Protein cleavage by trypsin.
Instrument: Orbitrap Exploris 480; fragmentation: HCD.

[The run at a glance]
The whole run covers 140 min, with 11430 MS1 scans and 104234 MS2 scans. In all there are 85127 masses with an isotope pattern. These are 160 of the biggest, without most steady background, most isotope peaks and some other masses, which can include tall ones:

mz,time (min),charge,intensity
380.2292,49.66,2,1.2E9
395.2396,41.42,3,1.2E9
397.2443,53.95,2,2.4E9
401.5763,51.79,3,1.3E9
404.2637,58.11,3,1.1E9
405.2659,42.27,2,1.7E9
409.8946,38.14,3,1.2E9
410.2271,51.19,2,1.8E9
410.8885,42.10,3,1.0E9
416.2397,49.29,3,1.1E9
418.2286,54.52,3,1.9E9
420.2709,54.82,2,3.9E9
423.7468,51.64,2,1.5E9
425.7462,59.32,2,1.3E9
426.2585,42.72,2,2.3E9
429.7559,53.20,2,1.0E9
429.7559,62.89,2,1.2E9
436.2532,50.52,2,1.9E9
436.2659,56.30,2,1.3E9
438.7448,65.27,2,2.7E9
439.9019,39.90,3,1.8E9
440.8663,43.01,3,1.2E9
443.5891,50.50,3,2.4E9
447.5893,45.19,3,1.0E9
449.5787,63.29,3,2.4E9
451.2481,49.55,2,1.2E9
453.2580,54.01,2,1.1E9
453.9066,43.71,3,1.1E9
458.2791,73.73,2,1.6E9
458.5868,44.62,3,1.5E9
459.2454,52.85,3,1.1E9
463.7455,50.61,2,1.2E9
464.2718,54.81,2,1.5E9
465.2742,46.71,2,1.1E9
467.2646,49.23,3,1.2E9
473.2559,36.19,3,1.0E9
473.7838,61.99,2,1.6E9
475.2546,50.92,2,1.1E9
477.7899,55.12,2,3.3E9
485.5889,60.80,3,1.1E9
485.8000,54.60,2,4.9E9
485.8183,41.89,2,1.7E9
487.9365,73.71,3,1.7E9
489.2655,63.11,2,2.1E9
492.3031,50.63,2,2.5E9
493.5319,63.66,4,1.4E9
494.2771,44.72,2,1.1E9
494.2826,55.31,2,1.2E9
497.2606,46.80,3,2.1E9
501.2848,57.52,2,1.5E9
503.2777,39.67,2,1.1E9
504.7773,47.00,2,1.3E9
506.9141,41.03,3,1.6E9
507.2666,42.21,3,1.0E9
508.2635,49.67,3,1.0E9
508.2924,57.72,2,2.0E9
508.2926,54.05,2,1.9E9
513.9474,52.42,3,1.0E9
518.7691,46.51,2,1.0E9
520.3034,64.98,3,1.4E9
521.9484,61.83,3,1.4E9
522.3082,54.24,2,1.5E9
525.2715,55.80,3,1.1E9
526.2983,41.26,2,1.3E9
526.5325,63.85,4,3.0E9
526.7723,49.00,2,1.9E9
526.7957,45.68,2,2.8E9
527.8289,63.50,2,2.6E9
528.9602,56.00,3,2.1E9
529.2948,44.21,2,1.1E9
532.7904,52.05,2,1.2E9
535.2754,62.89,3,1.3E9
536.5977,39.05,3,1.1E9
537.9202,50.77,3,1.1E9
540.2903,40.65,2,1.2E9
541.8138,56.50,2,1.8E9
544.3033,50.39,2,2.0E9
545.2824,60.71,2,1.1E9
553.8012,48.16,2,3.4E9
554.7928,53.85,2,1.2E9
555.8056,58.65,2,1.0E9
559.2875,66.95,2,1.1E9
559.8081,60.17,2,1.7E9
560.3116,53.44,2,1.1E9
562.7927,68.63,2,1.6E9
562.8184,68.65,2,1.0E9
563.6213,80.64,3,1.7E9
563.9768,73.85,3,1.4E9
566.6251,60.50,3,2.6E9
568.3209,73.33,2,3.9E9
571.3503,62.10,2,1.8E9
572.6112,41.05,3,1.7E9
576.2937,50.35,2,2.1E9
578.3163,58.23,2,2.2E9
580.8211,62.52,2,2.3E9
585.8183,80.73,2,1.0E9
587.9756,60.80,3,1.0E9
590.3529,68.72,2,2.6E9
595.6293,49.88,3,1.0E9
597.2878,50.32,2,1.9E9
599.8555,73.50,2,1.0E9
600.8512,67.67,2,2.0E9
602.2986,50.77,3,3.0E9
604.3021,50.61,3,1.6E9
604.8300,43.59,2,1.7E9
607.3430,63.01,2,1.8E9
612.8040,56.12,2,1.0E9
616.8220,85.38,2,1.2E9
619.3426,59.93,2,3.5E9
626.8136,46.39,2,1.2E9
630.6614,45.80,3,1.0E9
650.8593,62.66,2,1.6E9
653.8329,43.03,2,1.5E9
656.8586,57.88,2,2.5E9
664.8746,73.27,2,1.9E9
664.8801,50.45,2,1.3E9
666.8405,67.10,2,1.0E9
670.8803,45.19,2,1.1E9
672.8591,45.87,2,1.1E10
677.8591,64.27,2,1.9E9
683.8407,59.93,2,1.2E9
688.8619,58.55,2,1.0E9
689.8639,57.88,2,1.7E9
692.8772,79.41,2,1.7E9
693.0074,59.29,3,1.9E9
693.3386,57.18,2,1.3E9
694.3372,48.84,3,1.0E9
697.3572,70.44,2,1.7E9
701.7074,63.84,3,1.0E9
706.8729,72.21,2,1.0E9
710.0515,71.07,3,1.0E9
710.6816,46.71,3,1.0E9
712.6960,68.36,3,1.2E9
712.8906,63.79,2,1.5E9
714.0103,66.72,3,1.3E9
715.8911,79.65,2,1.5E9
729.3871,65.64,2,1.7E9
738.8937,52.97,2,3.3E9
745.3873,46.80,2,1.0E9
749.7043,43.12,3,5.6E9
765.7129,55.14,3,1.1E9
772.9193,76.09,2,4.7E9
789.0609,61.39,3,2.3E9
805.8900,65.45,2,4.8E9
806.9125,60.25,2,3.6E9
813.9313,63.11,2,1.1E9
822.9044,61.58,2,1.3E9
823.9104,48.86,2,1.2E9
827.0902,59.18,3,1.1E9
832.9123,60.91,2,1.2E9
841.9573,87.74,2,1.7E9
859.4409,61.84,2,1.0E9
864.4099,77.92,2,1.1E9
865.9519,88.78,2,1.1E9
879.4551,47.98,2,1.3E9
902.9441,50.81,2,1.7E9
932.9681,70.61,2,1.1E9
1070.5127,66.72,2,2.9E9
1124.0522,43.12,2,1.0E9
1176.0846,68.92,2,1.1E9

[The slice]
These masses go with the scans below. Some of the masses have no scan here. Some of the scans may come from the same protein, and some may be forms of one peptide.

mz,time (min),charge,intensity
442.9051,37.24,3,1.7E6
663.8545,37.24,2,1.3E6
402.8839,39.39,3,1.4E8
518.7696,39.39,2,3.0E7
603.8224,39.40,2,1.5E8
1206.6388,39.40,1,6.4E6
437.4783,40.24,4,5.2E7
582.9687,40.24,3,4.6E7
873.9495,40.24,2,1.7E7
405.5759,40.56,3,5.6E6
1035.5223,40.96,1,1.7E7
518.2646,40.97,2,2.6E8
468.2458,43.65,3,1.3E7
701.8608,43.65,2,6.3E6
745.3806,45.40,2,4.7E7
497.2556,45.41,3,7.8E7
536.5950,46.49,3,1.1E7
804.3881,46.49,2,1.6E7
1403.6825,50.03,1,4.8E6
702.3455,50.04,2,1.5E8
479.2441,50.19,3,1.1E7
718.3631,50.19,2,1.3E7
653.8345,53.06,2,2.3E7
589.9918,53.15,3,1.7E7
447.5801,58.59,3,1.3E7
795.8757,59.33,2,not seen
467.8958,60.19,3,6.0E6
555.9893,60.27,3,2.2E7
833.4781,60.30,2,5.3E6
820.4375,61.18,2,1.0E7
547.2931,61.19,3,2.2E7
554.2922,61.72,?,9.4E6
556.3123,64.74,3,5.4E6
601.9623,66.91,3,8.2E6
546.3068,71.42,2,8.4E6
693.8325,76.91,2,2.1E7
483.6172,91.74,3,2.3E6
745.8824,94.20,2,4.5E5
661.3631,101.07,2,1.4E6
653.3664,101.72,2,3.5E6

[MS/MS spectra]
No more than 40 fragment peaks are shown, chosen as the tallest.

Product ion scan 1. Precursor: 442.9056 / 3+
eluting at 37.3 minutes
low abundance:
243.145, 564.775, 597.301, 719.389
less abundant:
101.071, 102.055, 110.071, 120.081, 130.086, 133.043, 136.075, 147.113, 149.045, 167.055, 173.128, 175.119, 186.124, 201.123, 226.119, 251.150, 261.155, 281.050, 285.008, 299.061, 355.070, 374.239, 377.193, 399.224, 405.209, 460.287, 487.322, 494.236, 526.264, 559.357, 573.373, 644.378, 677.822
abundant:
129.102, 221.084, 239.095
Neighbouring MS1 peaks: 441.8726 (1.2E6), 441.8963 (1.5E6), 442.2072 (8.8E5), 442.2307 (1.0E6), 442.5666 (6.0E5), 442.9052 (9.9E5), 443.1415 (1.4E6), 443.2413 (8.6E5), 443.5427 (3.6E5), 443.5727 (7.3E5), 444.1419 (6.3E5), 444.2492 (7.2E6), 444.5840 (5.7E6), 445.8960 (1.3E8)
Labelled peaks:
y1-H2O: 129.102
imm(E): 102.055
y1: 147.113
y3: 374.239
y2: 261.155
b5: 526.264
y1-NH3: 130.086
b2-NH3: 226.119
y4: 487.322
b6: 597.301
b2: 243.145
Candidate: KNPEGANEIINK
Estimated confidence: probable, 90%
Protein: Aspartokinase (lysC_1, A0A6N2USX9, Bacteroides intestinalis)

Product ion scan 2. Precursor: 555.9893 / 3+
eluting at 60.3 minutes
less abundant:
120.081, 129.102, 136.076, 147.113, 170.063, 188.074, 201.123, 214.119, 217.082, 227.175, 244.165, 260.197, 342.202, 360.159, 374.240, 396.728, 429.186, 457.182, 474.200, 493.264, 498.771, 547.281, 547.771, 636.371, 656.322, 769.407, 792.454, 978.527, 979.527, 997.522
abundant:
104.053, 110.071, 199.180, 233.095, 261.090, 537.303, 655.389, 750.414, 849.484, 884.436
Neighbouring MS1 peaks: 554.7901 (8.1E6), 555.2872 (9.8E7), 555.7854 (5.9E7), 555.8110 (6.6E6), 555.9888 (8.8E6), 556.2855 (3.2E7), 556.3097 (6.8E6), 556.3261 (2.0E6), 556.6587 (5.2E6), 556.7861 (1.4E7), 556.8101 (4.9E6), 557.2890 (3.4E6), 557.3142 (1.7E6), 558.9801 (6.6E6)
Labelled peaks:
y1: 147.113
y1-H2O: 129.102
y2: 244.165
Candidate: INGTNGPVISEIKVPK
Estimated confidence: uncertain, 60%
Protein: Carbohydrate-binding protein (EAJ06_22910, A0A4Q5GYJ3, Bacteroides intestinalis), if the peptide is right
Probable co-eluting peptide: MEVNVYNIK (2+, m/z 555.29): y2 260.197, b2 261.090, b3 360.159, y3 374.240, b4 474.200, y4 537.303, y5 636.371, y6 750.414, y7 849.484, y8 978.527

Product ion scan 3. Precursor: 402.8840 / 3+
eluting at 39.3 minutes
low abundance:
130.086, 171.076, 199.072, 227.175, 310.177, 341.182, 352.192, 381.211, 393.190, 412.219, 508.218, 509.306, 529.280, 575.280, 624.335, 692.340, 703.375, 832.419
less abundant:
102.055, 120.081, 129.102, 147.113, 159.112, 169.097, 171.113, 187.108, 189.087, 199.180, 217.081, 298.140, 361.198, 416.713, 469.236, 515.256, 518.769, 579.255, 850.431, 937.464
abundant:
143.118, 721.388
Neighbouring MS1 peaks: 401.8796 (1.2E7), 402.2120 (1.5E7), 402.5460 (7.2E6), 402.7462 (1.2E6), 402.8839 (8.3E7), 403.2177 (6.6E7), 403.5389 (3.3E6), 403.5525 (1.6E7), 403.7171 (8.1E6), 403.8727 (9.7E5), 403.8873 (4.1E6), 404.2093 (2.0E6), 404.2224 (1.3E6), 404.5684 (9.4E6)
Labelled peaks:
a2: 143.118
y6: 721.388
b2: 171.113
y6++: 361.198
y9++: 518.769
y8: 937.464
y8++: 469.236
internal SE-CO: 189.087
y7-H2O++: 416.713
imm(E): 102.055
internal SE: 217.081
internal VS: 187.108
y1: 147.113
internal VS-CO: 159.112
y7: 850.431
internal VS-H2O: 169.097
y1-H2O: 129.102
y4: 509.306
y1-NH3: 130.086
internal PDK: 341.182
internal PDKA: 412.219
internal PDKAY: 575.280
y7-H2O: 832.419
internal SE-H2O: 199.072
y3: 381.211
y6-H2O++: 352.192
y6-H2O: 703.375
y5: 624.335
y2: 310.177
Candidate: GIVSEPDKAYK
Estimated confidence: secure, 99%
Protein: ACT domain protein (HMPREF2531_03267, A0A139L3C4, Bacteroides intestinalis)
Probable co-eluting peptide: LIADAM[Oxidation]R (2+, m/z 403.22): b2 227.175, y3 393.190, y4 508.218, y5 579.255, y6 692.340

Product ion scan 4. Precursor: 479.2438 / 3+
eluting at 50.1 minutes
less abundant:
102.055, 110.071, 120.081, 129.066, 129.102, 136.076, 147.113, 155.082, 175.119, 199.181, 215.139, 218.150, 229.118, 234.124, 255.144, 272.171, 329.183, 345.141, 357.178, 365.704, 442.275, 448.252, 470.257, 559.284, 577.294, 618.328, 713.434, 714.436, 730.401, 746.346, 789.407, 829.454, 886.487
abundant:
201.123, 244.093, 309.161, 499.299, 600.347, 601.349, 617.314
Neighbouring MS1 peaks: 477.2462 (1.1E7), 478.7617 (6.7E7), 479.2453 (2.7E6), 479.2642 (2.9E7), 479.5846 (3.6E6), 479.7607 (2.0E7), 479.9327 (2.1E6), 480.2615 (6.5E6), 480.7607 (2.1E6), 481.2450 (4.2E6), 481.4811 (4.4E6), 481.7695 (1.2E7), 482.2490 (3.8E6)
Labelled peaks:
y5: 577.294
y4: 448.252
y1: 175.119
imm(E): 102.055
b6: 746.346
y5-H2O: 559.284
Candidate: TDKWTNIESSVR
Estimated confidence: probable, 90%
Protein: Carbohydrate-binding protein (EAJ06_22910, A0A4Q5GYJ3, Bacteroides intestinalis)
Probable co-eluting peptide: AGDITGGLPR (2+, m/z 478.76): b2 129.066, b3 244.093, y2 272.171, b4 357.178, y4 442.275, y5 499.299, y6 600.347, y7 713.434

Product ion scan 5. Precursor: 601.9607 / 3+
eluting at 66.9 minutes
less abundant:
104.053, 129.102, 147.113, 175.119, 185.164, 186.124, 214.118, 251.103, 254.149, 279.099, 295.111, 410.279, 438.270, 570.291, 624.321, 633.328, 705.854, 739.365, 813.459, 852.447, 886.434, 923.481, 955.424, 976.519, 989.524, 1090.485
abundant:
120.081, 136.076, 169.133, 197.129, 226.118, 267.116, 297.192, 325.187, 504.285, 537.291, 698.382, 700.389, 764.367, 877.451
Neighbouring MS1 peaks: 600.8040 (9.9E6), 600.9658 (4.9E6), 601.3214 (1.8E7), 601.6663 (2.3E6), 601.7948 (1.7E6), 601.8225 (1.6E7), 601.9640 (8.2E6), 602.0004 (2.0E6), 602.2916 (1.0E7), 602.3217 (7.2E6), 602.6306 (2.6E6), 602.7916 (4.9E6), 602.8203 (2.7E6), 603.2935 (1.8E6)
Labelled peaks:
a2: 267.116
y6: 698.382
imm(Y): 136.076
y11++: 624.321
y1: 175.119
y12++: 705.854
imm(M): 104.053
b2: 295.111
Candidate: MYVYPSHDIPSPIER
Estimated confidence: probable, 90%
Protein: Carbohydrate-binding protein (EAJ06_22910, A0A4Q5GYJ3, Bacteroides intestinalis)
Probable co-eluting peptide: AGPVLMEPIM[Oxidation]K (2+, m/z 601.32): y1 147.113, b3 226.118, b4 325.187, b5 438.270, y4 504.285, y5 633.328, y6 764.367, y7 877.451, y8 976.519

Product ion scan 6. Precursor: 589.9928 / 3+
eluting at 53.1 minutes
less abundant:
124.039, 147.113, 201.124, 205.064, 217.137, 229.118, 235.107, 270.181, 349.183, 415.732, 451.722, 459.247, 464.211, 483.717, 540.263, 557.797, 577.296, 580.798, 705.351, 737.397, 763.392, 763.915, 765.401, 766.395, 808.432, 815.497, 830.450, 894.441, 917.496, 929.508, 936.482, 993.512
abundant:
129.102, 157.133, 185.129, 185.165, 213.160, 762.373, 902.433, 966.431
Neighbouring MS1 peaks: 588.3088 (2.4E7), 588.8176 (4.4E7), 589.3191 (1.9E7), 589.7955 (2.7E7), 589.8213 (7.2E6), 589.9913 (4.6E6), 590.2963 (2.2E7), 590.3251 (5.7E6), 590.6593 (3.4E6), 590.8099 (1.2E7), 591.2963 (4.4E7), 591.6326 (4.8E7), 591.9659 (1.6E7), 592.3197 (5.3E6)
Labelled peaks:
y1-H2O: 129.102
y1: 147.113
y7: 815.497
y2-NH3: 201.124
Candidate: KNPEGANEIINKLEAK
Estimated confidence: uncertain, 60%
Protein: Aspartokinase (lysC_1, A0A6N2USX9, Bacteroides intestinalis), if the peptide is right
Probable co-eluting peptide: VIGM[Oxidation]GGALDSSR (2+, m/z 589.79): b2 213.160, b3 270.181, y3 349.183, y4 464.211, y5 577.296, y7 705.351, y8 762.373, y10 966.431

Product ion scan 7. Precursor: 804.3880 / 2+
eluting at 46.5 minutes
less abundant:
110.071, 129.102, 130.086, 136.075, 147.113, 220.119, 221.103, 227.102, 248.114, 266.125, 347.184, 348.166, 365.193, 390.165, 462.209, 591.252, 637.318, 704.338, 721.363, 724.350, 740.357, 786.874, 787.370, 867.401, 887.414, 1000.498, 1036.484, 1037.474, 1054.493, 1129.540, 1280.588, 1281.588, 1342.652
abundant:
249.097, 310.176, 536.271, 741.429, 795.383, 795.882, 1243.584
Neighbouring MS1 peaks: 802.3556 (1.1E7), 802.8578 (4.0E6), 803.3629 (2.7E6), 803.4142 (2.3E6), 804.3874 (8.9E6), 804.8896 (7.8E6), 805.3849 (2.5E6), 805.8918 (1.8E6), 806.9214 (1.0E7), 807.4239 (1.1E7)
Labelled peaks:
prec-NH3++: 795.882
prec-H2O++: 795.383
b2-NH3: 249.097
y4: 536.271
y10: 1243.584
y2: 310.176
y11: 1342.652
y7: 887.414
b2: 266.125
b5-NH3: 591.252
y6: 724.350
b2-H2O: 248.114
b3: 365.193
b6-NH3: 704.338
y8: 1000.498
b3-NH3: 348.166
y1: 147.113
imm(Y): 136.075
y12++: 740.357
y1-H2O: 129.102
b4-NH3: 462.209
b7-NH3: 867.401
y5: 637.318
y9: 1129.540
internal PE: 227.102
b9-H2O: 1054.493
b11-H2O iso1: 1281.588
imm(H): 110.071
b11-H2O: 1280.588
b3-H2O: 347.184
b6: 721.363
internal PEY: 390.165
y1-NH3: 130.086
Candidate: QHVNELYSTPEYK
Estimated confidence: secure, 99%
Protein: Aspartokinase (lysC_1, A0A6N2USX9, Bacteroides intestinalis)

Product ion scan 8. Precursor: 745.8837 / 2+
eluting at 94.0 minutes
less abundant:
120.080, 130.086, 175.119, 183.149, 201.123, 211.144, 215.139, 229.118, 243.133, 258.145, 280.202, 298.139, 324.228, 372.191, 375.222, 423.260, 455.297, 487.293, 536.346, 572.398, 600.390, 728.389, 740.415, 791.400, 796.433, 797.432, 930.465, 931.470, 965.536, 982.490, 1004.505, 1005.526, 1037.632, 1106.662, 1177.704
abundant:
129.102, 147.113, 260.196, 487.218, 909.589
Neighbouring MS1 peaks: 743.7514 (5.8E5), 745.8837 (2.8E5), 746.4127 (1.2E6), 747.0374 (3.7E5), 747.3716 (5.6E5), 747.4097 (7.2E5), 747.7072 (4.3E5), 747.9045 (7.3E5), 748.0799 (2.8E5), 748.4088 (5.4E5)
Labelled peaks:
y1-H2O: 129.102
y1: 147.113
y3: 375.222
a2: 215.139
b2: 243.133
y1-NH3: 130.086
b8: 930.465
y8: 1004.505
Candidate: ELLMTNDIWEVK
Estimated confidence: probable, 90%
Protein: 2-oxoacid:ferredoxin oxidoreductase subunit beta (EAJ06_00470, A0A415AEY9, Bacteroides intestinalis)

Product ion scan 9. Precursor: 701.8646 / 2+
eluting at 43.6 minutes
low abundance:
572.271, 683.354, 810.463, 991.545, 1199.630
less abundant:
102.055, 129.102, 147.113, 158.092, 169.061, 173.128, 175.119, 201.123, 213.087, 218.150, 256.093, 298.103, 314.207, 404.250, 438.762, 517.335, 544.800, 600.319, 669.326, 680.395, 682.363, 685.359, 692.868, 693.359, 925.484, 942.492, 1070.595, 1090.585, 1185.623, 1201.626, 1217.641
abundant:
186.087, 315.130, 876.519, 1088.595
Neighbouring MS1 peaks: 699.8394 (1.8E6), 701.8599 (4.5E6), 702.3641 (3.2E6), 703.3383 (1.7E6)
Labelled peaks:
y9: 1088.595
b2: 186.087
b3: 315.130
y7: 876.519
imm(E): 102.055
a2: 158.092
y9++: 544.800
y1-H2O: 129.102
y10-H2O++: 600.319
y7++: 438.762
y5: 680.395
b3-NH3: 298.103
b2-NH3: 169.061
y10: 1217.641
internal PD: 213.087
y1: 147.113
y3: 404.250
internal PDPVYI: 685.359
y4: 517.335
y9-H2O: 1070.595
internal PDPVY: 572.271
y8: 991.545
y10-H2O: 1199.630
Candidate: NAEPDPVYIKEK
Estimated confidence: secure, 99%
Protein: Aspartokinase (lysC_1, A0A6N2USX9, Bacteroides intestinalis)
Probable co-eluting peptide: SILYDKELQHR (2+, m/z 701.38): y1 175.119, b2 201.123, b3 314.207, y5 682.363, y6 810.463, y7 925.484, b9 1090.585, y9 1201.626

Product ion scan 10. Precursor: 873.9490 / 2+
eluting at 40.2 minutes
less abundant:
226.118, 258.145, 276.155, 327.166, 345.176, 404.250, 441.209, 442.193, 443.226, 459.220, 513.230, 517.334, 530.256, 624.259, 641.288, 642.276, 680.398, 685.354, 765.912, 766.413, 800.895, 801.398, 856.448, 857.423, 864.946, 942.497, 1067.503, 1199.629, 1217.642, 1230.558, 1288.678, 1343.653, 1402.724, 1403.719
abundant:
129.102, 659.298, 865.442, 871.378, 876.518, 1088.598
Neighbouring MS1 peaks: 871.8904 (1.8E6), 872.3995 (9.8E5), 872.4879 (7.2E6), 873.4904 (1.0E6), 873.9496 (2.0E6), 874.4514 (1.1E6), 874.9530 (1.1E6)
Against scan 9, this peptide measures about 344.17 Da heavier. Recurring here: scan 9's y3, y4, y5, y7, y9 and y10. Moved by the same mass: that scan's b2 to 530.256 (b5 here), b3 to 659.298 (b6 here).
Labelled peaks:
y9: 1088.598
y1-H2O: 129.102
y7: 876.518
b6: 659.298
prec-NH3++: 865.442
b8: 871.378
y13++ iso1: 766.413
y3: 404.250
y13++: 765.912
y11: 1288.678
y10: 1217.642
y12 iso1: 1403.719
b5: 530.256
b4: 459.220
y12: 1402.724
prec-H2O++: 864.946
b6-NH3: 642.276
y2: 276.155
y5: 680.398
y4: 517.334
b3: 345.176
b12: 1343.653
internal KNAE: 443.226
y2-H2O: 258.145
b14++ iso1: 801.398
b6-H2O: 641.288
b11: 1230.558
b14++: 800.895
b3-H2O: 327.166
b4-NH3: 442.193
y10-H2O: 1199.629
internal PDPVYI: 685.354
b4-H2O: 441.209
b10: 1067.503
b5-NH3: 513.230
Candidate: TDKNAEPDPVYIKEK
Estimated confidence: secure, 99%
Protein: Aspartokinase (lysC_1, A0A6N2USX9, Bacteroides intestinalis)

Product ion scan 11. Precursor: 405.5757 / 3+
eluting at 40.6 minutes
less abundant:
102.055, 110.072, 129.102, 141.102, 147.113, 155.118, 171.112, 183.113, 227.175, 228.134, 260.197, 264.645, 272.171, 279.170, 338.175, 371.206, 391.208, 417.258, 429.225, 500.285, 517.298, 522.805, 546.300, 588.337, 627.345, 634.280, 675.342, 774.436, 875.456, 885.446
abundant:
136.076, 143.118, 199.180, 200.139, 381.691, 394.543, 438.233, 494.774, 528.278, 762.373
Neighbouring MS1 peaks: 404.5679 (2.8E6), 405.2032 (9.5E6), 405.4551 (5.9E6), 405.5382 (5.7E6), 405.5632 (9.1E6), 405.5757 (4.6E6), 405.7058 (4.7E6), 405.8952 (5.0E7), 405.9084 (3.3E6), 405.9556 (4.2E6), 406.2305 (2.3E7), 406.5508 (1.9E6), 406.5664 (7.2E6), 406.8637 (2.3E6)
Labelled peaks:
a2: 143.118
y1-H2O: 129.102
y10++: 522.805
y1: 147.113
b2: 171.112
y7: 774.436
y2: 260.197
Candidate: AVAAKDNITAIK
Estimated confidence: favoured, 70%

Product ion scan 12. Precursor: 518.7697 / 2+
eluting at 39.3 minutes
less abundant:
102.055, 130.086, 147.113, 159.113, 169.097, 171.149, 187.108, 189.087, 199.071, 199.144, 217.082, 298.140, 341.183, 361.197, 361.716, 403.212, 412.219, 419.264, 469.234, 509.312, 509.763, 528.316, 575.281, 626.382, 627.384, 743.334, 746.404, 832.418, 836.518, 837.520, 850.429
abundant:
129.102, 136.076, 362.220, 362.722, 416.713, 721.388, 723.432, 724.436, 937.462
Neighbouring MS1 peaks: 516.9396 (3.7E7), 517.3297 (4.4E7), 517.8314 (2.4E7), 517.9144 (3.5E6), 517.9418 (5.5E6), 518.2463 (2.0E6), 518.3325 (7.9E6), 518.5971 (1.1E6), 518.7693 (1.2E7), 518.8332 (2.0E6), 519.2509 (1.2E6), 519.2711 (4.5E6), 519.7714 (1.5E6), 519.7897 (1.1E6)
Compared with scan 3, this peptide measures about 170.11 Da lighter. The two peak together, so the shorter may have broken off the longer in the ion source. Recurring here: that scan's y1, y4, y6, y6++, y7, y8 and y8++.
Labelled peaks:
y6: 721.388
y8: 937.462
imm(Y): 136.076
y1-H2O: 129.102
y7-H2O++: 416.713
y8++: 469.234
b2: 187.108
y7: 850.429
imm(E): 102.055
b3-H2O: 298.140
a2: 159.113
y1: 147.113
y6++: 361.197
b2-H2O: 169.097
internal SE: 217.082
y7-H2O: 832.418
y1-NH3: 130.086
y4: 509.312
internal PDK: 341.183
internal SE-H2O: 199.071
internal PDKAY: 575.281
internal SE-CO: 189.087
internal PDKA: 412.219
prec-H2O++: 509.763
Candidate: VSEPDKAYK
Estimated confidence: secure, 99%
Protein: ACT domain protein (HMPREF2531_03267, A0A139L3C4, Bacteroides intestinalis)

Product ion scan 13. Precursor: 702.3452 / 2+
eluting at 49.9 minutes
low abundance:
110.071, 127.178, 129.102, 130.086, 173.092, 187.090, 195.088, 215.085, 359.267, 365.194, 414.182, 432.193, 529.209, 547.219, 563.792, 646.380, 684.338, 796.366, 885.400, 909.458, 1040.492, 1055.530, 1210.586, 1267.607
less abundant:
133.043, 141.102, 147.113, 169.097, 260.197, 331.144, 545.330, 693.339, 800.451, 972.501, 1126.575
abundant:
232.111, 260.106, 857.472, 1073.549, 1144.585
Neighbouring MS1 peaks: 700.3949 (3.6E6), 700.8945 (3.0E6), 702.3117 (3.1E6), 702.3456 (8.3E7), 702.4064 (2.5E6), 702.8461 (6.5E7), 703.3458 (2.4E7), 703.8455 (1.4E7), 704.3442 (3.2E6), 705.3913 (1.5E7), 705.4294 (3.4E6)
Labelled peaks:
a2: 232.111
y12: 1144.585
b2: 260.106
y9: 857.472
y11: 1073.549
b3: 331.144
y10: 972.501
y8: 800.451
y12-H2O: 1126.575
a1: 133.043
prec-H2O++: 693.339
y5: 545.330
y1: 147.113
y2: 260.197
b5: 547.219
b5-H2O: 529.209
b4: 432.193
y11-H2O: 1055.530
b4-H2O: 414.182
y12-H2O++: 563.792
y1-H2O: 129.102
internal AT: 173.092
y6: 646.380
y3: 359.267
y1-NH3: 130.086
Candidate: C[Carbamidomethyl]VATDGPGTGEVLK
Estimated confidence: secure, 99%
Protein: 2-oxoacid:ferredoxin oxidoreductase subunit beta (EAJ06_00470, A0A415AEY9, Bacteroides intestinalis)

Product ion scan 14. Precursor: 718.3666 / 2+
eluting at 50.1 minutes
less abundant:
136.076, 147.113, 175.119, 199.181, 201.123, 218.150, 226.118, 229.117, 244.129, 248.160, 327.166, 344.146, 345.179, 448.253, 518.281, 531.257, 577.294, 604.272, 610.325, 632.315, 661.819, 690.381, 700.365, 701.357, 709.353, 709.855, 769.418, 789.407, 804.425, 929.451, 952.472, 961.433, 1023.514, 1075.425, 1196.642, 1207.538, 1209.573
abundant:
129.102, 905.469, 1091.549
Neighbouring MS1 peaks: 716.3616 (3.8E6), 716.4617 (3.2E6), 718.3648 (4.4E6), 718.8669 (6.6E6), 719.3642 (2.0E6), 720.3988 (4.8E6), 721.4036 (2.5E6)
Same neutral mass as scan 4, in a different charge state and at about the same time. Shared peaks include that scan's y1, y4 and y5.
Labelled peaks:
y8: 905.469
y9: 1091.549
y10++: 610.325
y7: 804.425
b4: 531.257
y5: 577.294
prec-NH3++: 709.855
prec-H2O++: 709.353
b3: 345.179
y1: 175.119
y6: 690.381
y4: 448.253
b3-H2O: 327.166
internal DK: 244.129
Candidate: TDKWTNIESSVR
Estimated confidence: probable, 90%
Protein: Carbohydrate-binding protein (EAJ06_22910, A0A4Q5GYJ3, Bacteroides intestinalis)

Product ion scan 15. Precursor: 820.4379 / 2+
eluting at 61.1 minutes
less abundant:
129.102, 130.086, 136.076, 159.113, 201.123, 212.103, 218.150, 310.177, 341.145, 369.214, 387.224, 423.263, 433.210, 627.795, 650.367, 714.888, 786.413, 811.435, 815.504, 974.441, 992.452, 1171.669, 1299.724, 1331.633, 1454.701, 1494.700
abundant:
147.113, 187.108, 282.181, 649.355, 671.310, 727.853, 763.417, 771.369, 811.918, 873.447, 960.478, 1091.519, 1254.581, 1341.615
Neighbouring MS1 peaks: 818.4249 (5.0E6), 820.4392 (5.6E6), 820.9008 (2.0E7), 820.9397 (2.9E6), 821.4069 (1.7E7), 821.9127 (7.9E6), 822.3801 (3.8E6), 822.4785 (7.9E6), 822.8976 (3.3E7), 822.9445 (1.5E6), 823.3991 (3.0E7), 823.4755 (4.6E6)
Labelled peaks:
prec-NH3++: 811.918
y14++: 763.417
y1: 147.113
y12: 1299.724
y1-H2O: 129.102
b2: 212.103
y2: 218.150
y10: 1171.669
y2-NH3: 201.123
b3: 341.145
y12++: 650.367
prec-H2O++: 811.435
y1-NH3: 130.086
y13++: 714.888
y7: 815.504
Candidate: NPEGANEIINKLEAK
Estimated confidence: secure, 99%
Protein: Aspartokinase (lysC_1, A0A6N2USX9, Bacteroides intestinalis)
Probable co-eluting peptide: VSLSYMSSHPELYK (2+, m/z 820.90): b2 187.108, y2 310.177, b4 387.224, y3 423.263, y5 649.355, y6 786.413, y7 873.447, y8 960.478, b9 992.452, y9 1091.519, y10 1254.581, b12 1331.633, y11 1341.615, y12 1454.701, b13 1494.700

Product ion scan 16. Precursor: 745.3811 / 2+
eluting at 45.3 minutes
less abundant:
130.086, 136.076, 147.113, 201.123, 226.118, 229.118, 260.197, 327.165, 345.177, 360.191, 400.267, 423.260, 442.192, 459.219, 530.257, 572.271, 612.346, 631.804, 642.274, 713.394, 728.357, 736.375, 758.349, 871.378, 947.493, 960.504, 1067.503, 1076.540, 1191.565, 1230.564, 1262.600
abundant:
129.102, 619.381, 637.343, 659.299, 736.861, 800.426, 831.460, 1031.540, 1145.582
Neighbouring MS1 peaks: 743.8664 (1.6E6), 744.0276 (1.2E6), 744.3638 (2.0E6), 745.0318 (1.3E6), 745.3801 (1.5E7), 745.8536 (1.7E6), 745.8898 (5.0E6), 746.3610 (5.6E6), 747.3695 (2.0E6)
Compared with scan 10, this peptide measures about 257.14 Da lighter. Recurring here: scan 10's b3, b4, b5, b6, b8, b10 and b11. Moved by the same mass: that scan's y3 to 147.113 (y1 here), y4 to 260.197 (y2 here), y5 to 423.260 (y3 here), y7 to 619.381 (y5 here), y9 to 831.460 (y7 here).
Labelled peaks:
y1-H2O: 129.102
y5: 619.381
y7: 831.460
prec-NH3++: 736.861
y10: 1145.582
y9: 1031.540
b6: 659.299
y11++: 637.343
b8: 871.378
y1: 147.113
y3: 423.260
y8: 960.504
imm(Y): 136.076
b4: 459.219
y2: 260.197
b5: 530.257
b10: 1067.503
b11: 1230.564
b3: 345.177
b6-NH3: 642.274
prec-H2O++: 736.375
internal PVY: 360.191
internal PDPVY: 572.271
y1-NH3: 130.086
b4-NH3: 442.192
b3-H2O: 327.165
Candidate: TDKNAEPDPVYIK
Estimated confidence: secure, 99%
Protein: Aspartokinase (lysC_1, A0A6N2USX9, Bacteroides intestinalis)

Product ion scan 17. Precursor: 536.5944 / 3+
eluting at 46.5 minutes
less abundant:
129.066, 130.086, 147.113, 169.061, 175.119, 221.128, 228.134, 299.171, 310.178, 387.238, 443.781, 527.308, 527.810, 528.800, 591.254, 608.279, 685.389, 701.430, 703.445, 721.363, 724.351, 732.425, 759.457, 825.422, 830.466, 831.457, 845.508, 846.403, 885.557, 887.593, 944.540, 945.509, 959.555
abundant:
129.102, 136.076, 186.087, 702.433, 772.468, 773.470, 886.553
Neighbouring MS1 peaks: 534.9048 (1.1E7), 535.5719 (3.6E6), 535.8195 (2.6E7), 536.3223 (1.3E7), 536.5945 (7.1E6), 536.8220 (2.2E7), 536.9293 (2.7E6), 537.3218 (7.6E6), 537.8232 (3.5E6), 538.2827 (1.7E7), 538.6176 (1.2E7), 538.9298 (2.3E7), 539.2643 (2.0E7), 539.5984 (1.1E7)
The same neutral mass as scan 7, at another charge and at about the same time. Shared peaks include that scan's b6, y1, y2 and y6.
Labelled peaks:
y1-H2O: 129.102
imm(Y): 136.076
y1: 147.113
b5: 608.279
y6: 724.351
b5-NH3: 591.254
b6: 721.363
y2: 310.178
y1-NH3: 130.086
Candidate: QHVNELYSTPEYK
Estimated confidence: probable, 90%
Protein: Aspartokinase (lysC_1, A0A6N2USX9, Bacteroides intestinalis)

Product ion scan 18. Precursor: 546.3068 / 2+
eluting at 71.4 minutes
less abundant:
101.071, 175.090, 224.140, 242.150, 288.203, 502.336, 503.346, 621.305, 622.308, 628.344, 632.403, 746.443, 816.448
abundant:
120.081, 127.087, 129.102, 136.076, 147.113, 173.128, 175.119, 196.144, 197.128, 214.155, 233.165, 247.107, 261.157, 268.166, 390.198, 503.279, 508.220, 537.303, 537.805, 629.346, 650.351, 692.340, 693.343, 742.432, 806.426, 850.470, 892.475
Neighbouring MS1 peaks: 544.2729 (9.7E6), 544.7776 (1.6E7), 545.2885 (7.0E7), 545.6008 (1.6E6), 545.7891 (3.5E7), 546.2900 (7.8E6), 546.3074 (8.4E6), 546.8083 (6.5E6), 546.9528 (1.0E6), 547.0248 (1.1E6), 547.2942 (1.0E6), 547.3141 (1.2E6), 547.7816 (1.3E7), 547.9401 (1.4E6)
Labelled peaks:
y5: 650.351
y7: 850.470
y2: 261.157
prec-H2O++ iso1: 537.805
prec-H2O++: 537.303
a2: 214.155
y1-H2O: 129.102
imm(F): 120.081
y1: 147.113
y3: 390.198
y4: 503.279
b2: 242.150
a1: 101.071
b2-H2O: 224.140
Candidate: QLSIFLENK
Estimated confidence: secure, 98%
Protein: ACT domain protein (HMPREF2531_03267, A0A139L3C4, Bacteroides intestinalis)

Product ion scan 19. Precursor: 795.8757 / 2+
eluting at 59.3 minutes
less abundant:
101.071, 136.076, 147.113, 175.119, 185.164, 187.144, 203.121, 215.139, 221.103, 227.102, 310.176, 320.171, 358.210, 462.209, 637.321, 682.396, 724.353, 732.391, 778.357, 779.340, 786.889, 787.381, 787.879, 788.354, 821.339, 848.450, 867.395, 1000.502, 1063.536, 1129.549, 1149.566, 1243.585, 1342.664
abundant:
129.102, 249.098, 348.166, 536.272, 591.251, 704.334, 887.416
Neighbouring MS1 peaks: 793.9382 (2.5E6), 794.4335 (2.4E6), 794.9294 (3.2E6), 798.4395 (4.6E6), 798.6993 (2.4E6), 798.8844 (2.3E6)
Compared with scan 17, this peptide measures about 17.02 Da lighter. Recurring here: that scan's y1, y2 and y6. Moved by the same mass: scan 17's b5 to 591.251, b6 to 704.334.
Labelled peaks:
b2: 249.098
b5: 591.251
y4: 536.272
y7: 887.416
b3: 348.166
y1-H2O: 129.102
b6: 704.334
y10: 1243.585
y6: 724.353
y8: 1000.502
a2: 221.103
y2: 310.176
y1: 147.113
b4: 462.209
imm(Y): 136.076
y5: 637.321
y9: 1129.549
y11: 1342.664
b7: 867.395
imm(Q): 101.071
internal PE: 227.102
a3: 320.171
Candidate: [Gln->pyro-Glu]-QHVNELYSTPEYK
Estimated confidence: secure, 99%
Protein: Aspartokinase (lysC_1, A0A6N2USX9, Bacteroides intestinalis)

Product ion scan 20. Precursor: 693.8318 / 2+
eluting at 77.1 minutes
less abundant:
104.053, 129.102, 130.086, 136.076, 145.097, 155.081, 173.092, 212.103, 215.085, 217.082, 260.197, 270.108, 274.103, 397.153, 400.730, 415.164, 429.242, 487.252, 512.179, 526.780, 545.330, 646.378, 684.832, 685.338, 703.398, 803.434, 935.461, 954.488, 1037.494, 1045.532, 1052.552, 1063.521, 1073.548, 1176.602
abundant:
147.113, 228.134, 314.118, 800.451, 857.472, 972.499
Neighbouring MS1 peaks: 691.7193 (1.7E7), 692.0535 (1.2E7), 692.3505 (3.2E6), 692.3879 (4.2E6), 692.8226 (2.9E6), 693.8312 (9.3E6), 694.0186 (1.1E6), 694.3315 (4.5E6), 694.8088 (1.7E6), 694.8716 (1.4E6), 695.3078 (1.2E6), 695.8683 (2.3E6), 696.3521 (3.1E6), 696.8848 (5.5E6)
Against scan 13, the neutral mass is about 17.03 Da lighter. The peaks in common include scan 13's y1, y2, y5, y6, y8, y9, y10 and y11. Shifted by that mass: that scan's b3 to 314.118, b4 to 415.164.
Labelled peaks:
y9: 857.472
y8: 800.451
y10: 972.499
b3: 314.118
y1: 147.113
b4: 415.164
y1-H2O: 129.102
y5: 545.330
internal GPG: 212.103
b4-H2O: 397.153
y2: 260.197
y10-H2O: 954.488
internal GP: 155.081
internal AT: 173.092
y8++: 400.730
internal AT-CO: 145.097
y11: 1073.548
y7: 703.398
internal TDG: 274.103
a2: 215.085
y1-NH3: 130.086
b5-H2O: 512.179
internal DGP: 270.108
y6: 646.378
prec-H2O++ iso1: 685.338
internal TD: 217.082
prec-H2O++: 684.832
y9++: 429.242
Candidate: C[Pyro-carbamidomethyl]VATDGPGTGEVLK
Estimated confidence: favoured, 70%
Protein: 2-oxoacid:ferredoxin oxidoreductase subunit beta (EAJ06_00470, A0A415AEY9, Bacteroides intestinalis), if the peptide is right

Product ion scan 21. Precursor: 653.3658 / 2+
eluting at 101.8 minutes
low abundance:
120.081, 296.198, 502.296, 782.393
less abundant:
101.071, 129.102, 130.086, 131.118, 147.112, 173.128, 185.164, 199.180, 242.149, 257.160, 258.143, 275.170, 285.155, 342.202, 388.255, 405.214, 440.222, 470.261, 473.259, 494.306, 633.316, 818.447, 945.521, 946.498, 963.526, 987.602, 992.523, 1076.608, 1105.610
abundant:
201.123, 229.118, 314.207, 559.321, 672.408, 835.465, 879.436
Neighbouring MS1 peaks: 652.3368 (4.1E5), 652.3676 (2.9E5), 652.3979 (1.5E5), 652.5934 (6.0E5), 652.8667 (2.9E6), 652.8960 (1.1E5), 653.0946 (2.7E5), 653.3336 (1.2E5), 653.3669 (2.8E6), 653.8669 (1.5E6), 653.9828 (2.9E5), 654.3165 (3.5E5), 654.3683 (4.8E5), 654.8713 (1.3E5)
Labelled peaks:
b2: 201.123
y7: 879.436
b3: 314.207
a2: 173.128
y7++: 440.222
y8: 992.523
y9: 1105.610
b3-H2O: 296.198
Candidate: SILLPALEYMR
Estimated confidence: probable, 85%
Protein: Aspartokinase (lysC_1, A0A6N2USX9, Bacteroides intestinalis)
Probable co-eluting peptide: DLLQYLGNLQK (2+, m/z 652.87): y1 147.112, b2 229.118, y2 275.170, b3 342.202, y3 388.255, b4 470.261, y4 502.296, y5 559.321, y7 835.465, y8 963.526, y9 1076.608

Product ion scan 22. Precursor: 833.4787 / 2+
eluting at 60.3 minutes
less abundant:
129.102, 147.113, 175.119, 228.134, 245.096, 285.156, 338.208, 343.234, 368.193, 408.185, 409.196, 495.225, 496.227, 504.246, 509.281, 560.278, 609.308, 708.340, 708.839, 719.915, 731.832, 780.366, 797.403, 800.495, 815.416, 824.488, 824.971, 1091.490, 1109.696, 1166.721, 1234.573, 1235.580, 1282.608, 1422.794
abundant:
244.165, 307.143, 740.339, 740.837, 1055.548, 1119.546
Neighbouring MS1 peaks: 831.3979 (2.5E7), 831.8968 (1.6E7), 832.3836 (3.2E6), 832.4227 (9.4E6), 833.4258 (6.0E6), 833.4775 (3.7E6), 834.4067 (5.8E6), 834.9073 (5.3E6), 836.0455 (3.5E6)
Labelled peaks:
y2: 244.165
y1-H2O: 129.102
b14: 1422.794
prec-NH3++: 824.971
y11: 1166.721
y10: 1109.696
y7: 800.495
y1: 147.113
b3: 285.156
b4-H2O: 368.193
y14++: 719.915
y3: 343.234
b2: 228.134
Candidate: INGTNGPVISEIKVPK
Estimated confidence: secure, 99%
Protein: Carbohydrate-binding protein (EAJ06_22910, A0A4Q5GYJ3, Bacteroides intestinalis)

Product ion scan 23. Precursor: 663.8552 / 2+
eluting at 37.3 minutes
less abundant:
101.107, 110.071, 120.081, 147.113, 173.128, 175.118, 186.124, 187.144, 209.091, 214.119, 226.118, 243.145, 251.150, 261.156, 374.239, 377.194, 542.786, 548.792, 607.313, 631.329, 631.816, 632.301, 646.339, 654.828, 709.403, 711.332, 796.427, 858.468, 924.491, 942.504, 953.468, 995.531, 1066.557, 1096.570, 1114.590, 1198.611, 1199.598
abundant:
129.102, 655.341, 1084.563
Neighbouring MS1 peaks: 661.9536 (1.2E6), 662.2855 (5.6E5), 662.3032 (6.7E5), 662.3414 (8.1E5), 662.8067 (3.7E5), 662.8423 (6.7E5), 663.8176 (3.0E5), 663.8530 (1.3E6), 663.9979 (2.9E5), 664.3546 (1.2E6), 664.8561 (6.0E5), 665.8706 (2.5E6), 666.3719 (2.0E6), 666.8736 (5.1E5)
Same neutral mass as scan 1, at another charge and at about the same time. The peaks in common include that scan's b2, y1, y2 and y3.
Labelled peaks:
y1-H2O: 129.102
y10: 1084.563
prec-NH3++: 655.341
b2-NH3: 226.118
y2: 261.156
y10++: 542.786
b2: 243.145
y1: 147.113
b9: 953.468
y11: 1198.611
y8: 858.468
b10: 1066.557
y3: 374.239
a1: 101.107
Candidate: KNPEGANEIINK
Estimated confidence: secure, 99%
Protein: Aspartokinase (lysC_1, A0A6N2USX9, Bacteroides intestinalis)

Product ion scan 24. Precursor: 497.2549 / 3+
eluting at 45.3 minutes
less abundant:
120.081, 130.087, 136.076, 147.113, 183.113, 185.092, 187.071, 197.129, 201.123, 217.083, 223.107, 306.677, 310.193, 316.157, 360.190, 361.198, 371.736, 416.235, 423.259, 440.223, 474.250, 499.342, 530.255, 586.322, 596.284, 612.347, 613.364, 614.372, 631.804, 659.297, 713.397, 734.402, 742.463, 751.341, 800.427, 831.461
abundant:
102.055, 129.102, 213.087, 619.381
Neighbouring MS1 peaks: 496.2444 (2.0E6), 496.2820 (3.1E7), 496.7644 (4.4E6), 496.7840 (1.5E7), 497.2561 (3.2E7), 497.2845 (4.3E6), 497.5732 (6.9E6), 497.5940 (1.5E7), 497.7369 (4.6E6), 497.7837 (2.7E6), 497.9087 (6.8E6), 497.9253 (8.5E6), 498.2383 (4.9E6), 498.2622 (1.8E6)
The same neutral mass as scan 16, in a different charge state and at about the same time. Recurring here: scan 16's b5, b6, y1, y3, y5 and y7.
Labelled peaks:
y1-H2O: 129.102
y5: 619.381
imm(E): 102.055
y7: 831.461
y7++: 416.235
b5: 530.255
y5++: 310.193
b6: 659.297
internal PVY: 360.190
y1: 147.113
y3: 423.259
y6: 734.402
imm(Y): 136.076
y1-NH3: 130.087
b2: 217.083
Candidate: TDKNAEPDPVYIK
Estimated confidence: secure, 99%
Protein: Aspartokinase (lysC_1, A0A6N2USX9, Bacteroides intestinalis)

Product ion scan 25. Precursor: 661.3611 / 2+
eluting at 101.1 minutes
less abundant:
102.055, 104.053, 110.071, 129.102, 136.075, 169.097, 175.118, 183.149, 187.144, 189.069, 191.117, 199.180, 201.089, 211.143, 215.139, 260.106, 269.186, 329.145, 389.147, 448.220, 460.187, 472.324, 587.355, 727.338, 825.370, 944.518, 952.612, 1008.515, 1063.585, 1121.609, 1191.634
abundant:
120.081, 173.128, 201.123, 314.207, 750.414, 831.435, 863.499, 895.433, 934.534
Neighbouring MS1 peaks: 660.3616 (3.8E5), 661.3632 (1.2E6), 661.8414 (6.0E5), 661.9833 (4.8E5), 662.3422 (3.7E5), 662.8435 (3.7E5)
Against scan 21, this peptide measures about 15.99 Da heavier. Recurring here: that scan's b2 and b3. Moved by the same mass, divided by the ion's charge: that scan's y7 to 895.433, y7++ to 448.220, y8 to 1008.515, y9 to 1121.609.
Labelled peaks:
y7: 895.433
b3: 314.207
b2: 201.123
y7-CH4SO: 831.435
a2: 173.128
y7++: 448.220
imm(M): 104.053
y1: 175.118
y8: 1008.515
internal LP: 211.143
y8-CH4SO: 944.518
y9: 1121.609
internal PA: 169.097
imm(Y): 136.075
imm(E): 102.055
y5: 727.338
internal LP-CO: 183.149
Candidate: SILLPALEYM[Oxidation]R
Estimated confidence: secure, 99%
Protein: Aspartokinase (lysC_1, A0A6N2USX9, Bacteroides intestinalis)
Probable co-eluting peptide: MGAEAIYDLLAR (2+, m/z 661.84): b2 189.069, b3 260.106, b4 389.147, b5 460.187, y4 472.324, y6 750.414, y7 863.499, y8 934.534, y11 1191.634

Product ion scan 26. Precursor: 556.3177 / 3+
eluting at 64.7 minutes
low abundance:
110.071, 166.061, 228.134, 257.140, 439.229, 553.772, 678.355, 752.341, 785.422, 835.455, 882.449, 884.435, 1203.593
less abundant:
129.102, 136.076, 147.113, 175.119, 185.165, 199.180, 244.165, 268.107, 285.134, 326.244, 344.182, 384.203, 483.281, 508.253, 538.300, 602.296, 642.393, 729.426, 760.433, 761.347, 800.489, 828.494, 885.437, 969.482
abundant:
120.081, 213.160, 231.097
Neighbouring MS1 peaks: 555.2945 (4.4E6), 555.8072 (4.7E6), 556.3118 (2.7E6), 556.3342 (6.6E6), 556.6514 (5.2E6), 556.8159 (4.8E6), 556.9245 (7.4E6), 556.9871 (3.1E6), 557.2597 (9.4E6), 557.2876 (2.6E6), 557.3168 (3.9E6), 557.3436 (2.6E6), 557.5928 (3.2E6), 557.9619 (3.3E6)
Compared with scan 22, this peptide measures about 0.99 Da heavier. The peaks in common include that scan's b2, y1, y2 and y7.
Labelled peaks:
y2: 244.165
y1-H2O: 129.102
y7: 800.489
y1: 147.113
b2: 228.134
Candidate: INGTN[Deamidated]GPVISEIKVPK
Estimated confidence: uncertain, 60%
Protein: Carbohydrate-binding protein (EAJ06_22910, A0A4Q5GYJ3, Bacteroides intestinalis), if the peptide is right

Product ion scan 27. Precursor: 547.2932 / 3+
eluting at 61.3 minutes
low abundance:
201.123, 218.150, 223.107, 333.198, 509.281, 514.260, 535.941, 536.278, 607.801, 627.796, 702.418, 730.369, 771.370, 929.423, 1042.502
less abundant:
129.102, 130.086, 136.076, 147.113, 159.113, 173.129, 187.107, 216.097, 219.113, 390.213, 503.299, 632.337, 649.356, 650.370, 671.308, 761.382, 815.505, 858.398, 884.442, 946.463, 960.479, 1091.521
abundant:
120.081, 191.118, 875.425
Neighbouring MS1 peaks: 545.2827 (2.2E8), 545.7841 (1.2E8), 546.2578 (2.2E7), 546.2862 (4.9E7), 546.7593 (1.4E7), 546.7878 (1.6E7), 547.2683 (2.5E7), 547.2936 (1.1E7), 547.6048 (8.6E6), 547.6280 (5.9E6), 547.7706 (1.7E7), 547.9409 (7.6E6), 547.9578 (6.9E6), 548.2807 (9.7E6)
Same neutral mass as scan 15, at another charge and at about the same time. Recurring here: scan 15's y1, y2, y7 and y12++.
Labelled peaks:
y1: 147.113
y1-H2O: 129.102
y1-NH3: 130.086
y7: 815.505
y12++: 650.370
y2: 218.150
y2-NH3: 201.123
y14+++: 509.281
y6: 702.418
Candidate: NPEGANEIINKLEAK
Estimated confidence: probable, 90%
Protein: Aspartokinase (lysC_1, A0A6N2USX9, Bacteroides intestinalis)
Probable co-eluting peptide: FANEELGWK (2+, m/z 547.27): b2 219.113, y3 390.213, y4 503.299, y6 761.382, y7 875.425, y8 946.463

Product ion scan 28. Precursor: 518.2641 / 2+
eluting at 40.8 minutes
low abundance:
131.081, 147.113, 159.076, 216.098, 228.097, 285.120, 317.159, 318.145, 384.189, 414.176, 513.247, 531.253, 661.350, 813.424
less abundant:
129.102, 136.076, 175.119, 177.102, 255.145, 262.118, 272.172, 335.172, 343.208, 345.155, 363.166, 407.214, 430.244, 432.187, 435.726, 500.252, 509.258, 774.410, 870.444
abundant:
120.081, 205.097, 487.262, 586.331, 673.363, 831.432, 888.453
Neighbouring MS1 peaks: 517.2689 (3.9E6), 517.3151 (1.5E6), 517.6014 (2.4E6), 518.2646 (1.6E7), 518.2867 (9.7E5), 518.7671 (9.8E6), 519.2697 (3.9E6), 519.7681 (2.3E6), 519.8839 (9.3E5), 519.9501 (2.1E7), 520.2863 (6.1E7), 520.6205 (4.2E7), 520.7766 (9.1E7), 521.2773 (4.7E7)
Labelled peaks:
imm(F): 120.081
y5: 487.262
y7: 673.363
y10: 888.453
y6: 586.331
y9: 831.432
b2: 205.097
b3: 262.118
y8: 774.410
a2: 177.102
prec-H2O++: 509.258
y4: 430.244
y2: 272.172
b4-H2O: 345.155
y9-H2O++: 407.214
y2-NH3: 255.145
y10-H2O: 870.444
b4: 363.166
y10-H2O++: 435.726
y3: 343.208
a4: 335.172
b5-H2O: 432.187
y1: 175.119
internal GT: 159.076
internal GT-CO: 131.081
internal GGT: 216.098
b6-H2O: 531.253
y9-H2O: 813.424
Candidate: FGGTSVGSAPR
Estimated confidence: secure, 99%
Protein: Aspartokinase (lysC_1, A0A6N2USX9, Bacteroides intestinalis)

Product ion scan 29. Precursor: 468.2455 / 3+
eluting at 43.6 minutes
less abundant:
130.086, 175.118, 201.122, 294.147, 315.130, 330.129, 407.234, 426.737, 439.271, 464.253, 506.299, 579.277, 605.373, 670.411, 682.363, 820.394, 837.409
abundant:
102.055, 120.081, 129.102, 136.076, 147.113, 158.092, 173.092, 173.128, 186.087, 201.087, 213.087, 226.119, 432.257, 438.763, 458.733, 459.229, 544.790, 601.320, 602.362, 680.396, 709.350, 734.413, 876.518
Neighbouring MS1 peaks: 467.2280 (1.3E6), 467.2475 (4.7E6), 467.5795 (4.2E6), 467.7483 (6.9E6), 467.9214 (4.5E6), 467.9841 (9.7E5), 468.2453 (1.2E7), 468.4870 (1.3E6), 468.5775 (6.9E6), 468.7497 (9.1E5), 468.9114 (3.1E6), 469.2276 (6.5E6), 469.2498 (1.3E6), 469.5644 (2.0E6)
The same neutral mass as scan 9, at another charge and at about the same time. The peaks in common include scan 9's b2, b3, y1, y5, y7 and y7++.
Labelled peaks:
y1-H2O: 129.102
imm(E): 102.055
y5: 680.396
y7++: 438.763
imm(Y): 136.076
y7: 876.518
b2: 186.087
a2: 158.092
y1: 147.113
b3: 315.130
y1-NH3: 130.086
Candidate: NAEPDPVYIKEK
Estimated confidence: probable, 90%
Protein: Aspartokinase (lysC_1, A0A6N2USX9, Bacteroides intestinalis)
Probable co-eluting peptide: AEEVVLM[Oxidation]K (2+, m/z 467.75): b2 201.087, y2 294.147, b3 330.129, y3 407.234, y4 506.299, y5 605.373, y6 734.413

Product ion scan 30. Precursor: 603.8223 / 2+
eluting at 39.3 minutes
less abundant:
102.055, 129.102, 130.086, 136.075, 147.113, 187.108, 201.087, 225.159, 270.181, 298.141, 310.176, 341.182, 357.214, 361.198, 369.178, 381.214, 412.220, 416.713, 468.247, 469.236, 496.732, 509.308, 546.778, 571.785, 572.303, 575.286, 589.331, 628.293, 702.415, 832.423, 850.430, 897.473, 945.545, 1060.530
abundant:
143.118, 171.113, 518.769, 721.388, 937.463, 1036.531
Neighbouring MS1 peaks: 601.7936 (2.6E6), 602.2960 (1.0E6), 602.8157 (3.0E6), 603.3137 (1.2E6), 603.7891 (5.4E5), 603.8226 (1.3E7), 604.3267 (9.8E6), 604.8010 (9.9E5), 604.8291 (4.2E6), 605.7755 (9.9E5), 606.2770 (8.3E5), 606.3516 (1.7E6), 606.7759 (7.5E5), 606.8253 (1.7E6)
Same neutral mass as scan 3, at another charge and at about the same time. Recurring here: scan 3's y3, y4, y6, y6++, y7, y8, y8++ and y9++.
Labelled peaks:
y8: 937.463
a2: 143.118
y6: 721.388
b2: 171.113
y9++: 518.769
y9: 1036.531
y6++: 361.198
y1: 147.113
b3: 270.181
y7: 850.430
y1-H2O: 129.102
y8++: 469.236
internal PDK: 341.182
y4: 509.308
y1-NH3: 130.086
internal VS: 187.108
b4: 357.214
internal PDKAY: 575.286
b10: 1060.530
y7-H2O++: 416.713
y7-H2O: 832.423
b9: 897.473
internal PDKA: 412.220
imm(Y): 136.075
y2: 310.176
y3: 381.214
imm(E): 102.055
b5-H2O: 468.247
Candidate: GIVSEPDKAYK
Estimated confidence: secure, 99%
Protein: ACT domain protein (HMPREF2531_03267, A0A139L3C4, Bacteroides intestinalis)

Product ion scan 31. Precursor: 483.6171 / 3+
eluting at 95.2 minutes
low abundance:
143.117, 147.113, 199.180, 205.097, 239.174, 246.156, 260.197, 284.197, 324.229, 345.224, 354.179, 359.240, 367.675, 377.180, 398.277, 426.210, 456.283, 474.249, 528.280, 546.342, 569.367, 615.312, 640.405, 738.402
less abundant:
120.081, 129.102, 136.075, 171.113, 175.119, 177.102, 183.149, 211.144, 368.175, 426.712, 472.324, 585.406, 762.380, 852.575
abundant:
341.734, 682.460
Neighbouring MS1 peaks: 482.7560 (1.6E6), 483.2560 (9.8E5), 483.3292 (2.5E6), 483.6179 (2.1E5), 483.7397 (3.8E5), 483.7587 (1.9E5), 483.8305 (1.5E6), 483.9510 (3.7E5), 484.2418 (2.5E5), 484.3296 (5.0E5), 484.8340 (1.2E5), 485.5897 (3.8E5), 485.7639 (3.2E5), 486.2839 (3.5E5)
Labelled peaks:
b2-NH3: 211.144
imm(Y): 136.075
b6: 640.405
y6: 738.402
b5: 569.367
y2: 260.197
b4: 456.283
Candidate: KVDLLAASDLYKL
Estimated confidence: probable, 90%
Protein: ACT domain protein (HMPREF2531_03267, A0A139L3C4, Bacteroides intestinalis)
Probable co-eluting peptide: LGIPLLIAR (2+, m/z 483.33): b2 171.113, y1 175.119, y2 246.156, b3 284.197, y3 359.240, y4 472.324, y5 585.406, y6 682.460

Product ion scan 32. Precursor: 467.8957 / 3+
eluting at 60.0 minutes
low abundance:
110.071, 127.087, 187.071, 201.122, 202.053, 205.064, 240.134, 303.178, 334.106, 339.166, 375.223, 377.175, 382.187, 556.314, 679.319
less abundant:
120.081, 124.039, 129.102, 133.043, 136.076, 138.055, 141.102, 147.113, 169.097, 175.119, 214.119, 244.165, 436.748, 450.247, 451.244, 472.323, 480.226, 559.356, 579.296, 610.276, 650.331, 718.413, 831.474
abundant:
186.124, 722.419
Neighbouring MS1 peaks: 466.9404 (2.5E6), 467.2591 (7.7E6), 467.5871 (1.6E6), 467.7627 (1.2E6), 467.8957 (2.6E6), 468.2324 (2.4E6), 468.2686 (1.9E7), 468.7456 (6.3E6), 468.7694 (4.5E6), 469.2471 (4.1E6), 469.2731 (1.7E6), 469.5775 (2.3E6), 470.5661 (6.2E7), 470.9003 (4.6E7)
Labelled peaks:
imm(F): 120.081
y4: 450.247
y1: 175.119
imm(C(cam)): 133.043
y5: 610.276
imm(H): 110.071
b3: 382.187
y3: 303.178
b6: 679.319
Candidate: PFHPAELC[Carbamidomethyl]FGAR
Estimated confidence: probable, 90%
Protein: 2-oxoacid:ferredoxin oxidoreductase subunit beta (EAJ06_00470, A0A415AEY9, Bacteroides intestinalis)

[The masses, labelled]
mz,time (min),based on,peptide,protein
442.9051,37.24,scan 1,KNPEGANEIINK,Aspartokinase (A0A6N2USX9)
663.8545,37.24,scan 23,KNPEGANEIINK,Aspartokinase (A0A6N2USX9)
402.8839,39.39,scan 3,GIVSEPDKAYK,ACT domain protein (A0A139L3C4)
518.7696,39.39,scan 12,VSEPDKAYK,ACT domain protein (A0A139L3C4)
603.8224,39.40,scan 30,GIVSEPDKAYK,ACT domain protein (A0A139L3C4)
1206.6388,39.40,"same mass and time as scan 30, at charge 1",GIVSEPDKAYK,ACT domain protein (A0A139L3C4)
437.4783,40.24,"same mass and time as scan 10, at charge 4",TDKNAEPDPVYIKEK,Aspartokinase (A0A6N2USX9)
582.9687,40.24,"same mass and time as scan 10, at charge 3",TDKNAEPDPVYIKEK,Aspartokinase (A0A6N2USX9)
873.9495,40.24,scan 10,TDKNAEPDPVYIKEK,Aspartokinase (A0A6N2USX9)
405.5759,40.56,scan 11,AVAAKDNITAIK (uncertain),-
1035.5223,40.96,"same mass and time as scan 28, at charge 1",FGGTSVGSAPR,Aspartokinase (A0A6N2USX9)
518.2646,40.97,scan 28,FGGTSVGSAPR,Aspartokinase (A0A6N2USX9)
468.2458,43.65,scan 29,NAEPDPVYIKEK,Aspartokinase (A0A6N2USX9)
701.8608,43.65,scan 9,NAEPDPVYIKEK,Aspartokinase (A0A6N2USX9)
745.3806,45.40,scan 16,TDKNAEPDPVYIK,Aspartokinase (A0A6N2USX9)
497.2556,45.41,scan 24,TDKNAEPDPVYIK,Aspartokinase (A0A6N2USX9)
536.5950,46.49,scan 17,QHVNELYSTPEYK,Aspartokinase (A0A6N2USX9)
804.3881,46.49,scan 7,QHVNELYSTPEYK,Aspartokinase (A0A6N2USX9)
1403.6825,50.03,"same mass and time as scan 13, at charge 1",C[Carbamidomethyl]VATDGPGTGEVLK,2-oxoacid:ferredoxin oxidoreductase subunit beta (A0A415AEY9)
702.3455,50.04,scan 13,C[Carbamidomethyl]VATDGPGTGEVLK,2-oxoacid:ferredoxin oxidoreductase subunit beta (A0A415AEY9)
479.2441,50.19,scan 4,TDKWTNIESSVR,Carbohydrate-binding protein (A0A4Q5GYJ3)
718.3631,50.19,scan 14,TDKWTNIESSVR,Carbohydrate-binding protein (A0A4Q5GYJ3)
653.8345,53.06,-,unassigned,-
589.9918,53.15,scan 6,KNPEGANEIINKLEAK (uncertain),"Aspartokinase (A0A6N2USX9), if the peptide is right"
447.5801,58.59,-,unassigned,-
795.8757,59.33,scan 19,[Gln->pyro-Glu]-QHVNELYSTPEYK,Aspartokinase (A0A6N2USX9)
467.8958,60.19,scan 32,PFHPAELC[Carbamidomethyl]FGAR,2-oxoacid:ferredoxin oxidoreductase subunit beta (A0A415AEY9)
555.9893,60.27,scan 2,INGTNGPVISEIKVPK (uncertain),"Carbohydrate-binding protein (A0A4Q5GYJ3), if the peptide is right"
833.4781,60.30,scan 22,INGTNGPVISEIKVPK,Carbohydrate-binding protein (A0A4Q5GYJ3)
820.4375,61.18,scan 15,NPEGANEIINKLEAK,Aspartokinase (A0A6N2USX9)
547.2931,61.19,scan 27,NPEGANEIINKLEAK,Aspartokinase (A0A6N2USX9)
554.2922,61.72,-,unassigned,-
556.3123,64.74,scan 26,INGTN[Deamidated]GPVISEIKVPK (uncertain),"Carbohydrate-binding protein (A0A4Q5GYJ3), if the peptide is right"
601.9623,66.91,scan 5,MYVYPSHDIPSPIER,Carbohydrate-binding protein (A0A4Q5GYJ3)
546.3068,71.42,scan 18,QLSIFLENK,ACT domain protein (A0A139L3C4)
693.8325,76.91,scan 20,C[Pyro-carbamidomethyl]VATDGPGTGEVLK (uncertain),"2-oxoacid:ferredoxin oxidoreductase subunit beta (A0A415AEY9), if the peptide is right"
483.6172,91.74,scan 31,KVDLLAASDLYKL,ACT domain protein (A0A139L3C4)
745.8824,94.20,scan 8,ELLMTNDIWEVK,2-oxoacid:ferredoxin oxidoreductase subunit beta (A0A415AEY9)
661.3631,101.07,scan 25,SILLPALEYM[Oxidation]R,Aspartokinase (A0A6N2USX9)
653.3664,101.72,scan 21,SILLPALEYMR,Aspartokinase (A0A6N2USX9)

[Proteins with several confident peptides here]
- Scans 1, 7, 9, 10, 15, 16, 17, 19, 21, 23, 24, 25, 27, 28 and 29: 8 peptides of Aspartokinase (lysC_1, A0A6N2USX9, Bacteroides intestinalis). These scans cover residues 6-16, 54-69, 72-84 and 137-162 of its 439 residues. Scan 6 may belong here too.
- Scans 3, 12, 18, 30 and 31: 4 peptides of ACT domain protein (HMPREF2531_03267, A0A139L3C4, Bacteroides intestinalis). These scans cover residues 5-13, 47-57 and 129-141 of its 141 residues.
- Scans 4, 5, 14 and 22: 3 peptides of Carbohydrate-binding protein (EAJ06_22910, A0A4Q5GYJ3, Bacteroides intestinalis). These scans cover residues 43-57 and 389-416 of its 443 residues. Scans 2 and 26 may belong here too.
- Scans 8, 13 and 32: 3 peptides of 2-oxoacid:ferredoxin oxidoreductase subunit beta (EAJ06_00470, A0A415AEY9, Bacteroides intestinalis). These scans cover residues 152-163, 170-183 and 323-334 of its 334 residues. Scan 20 may belong here too.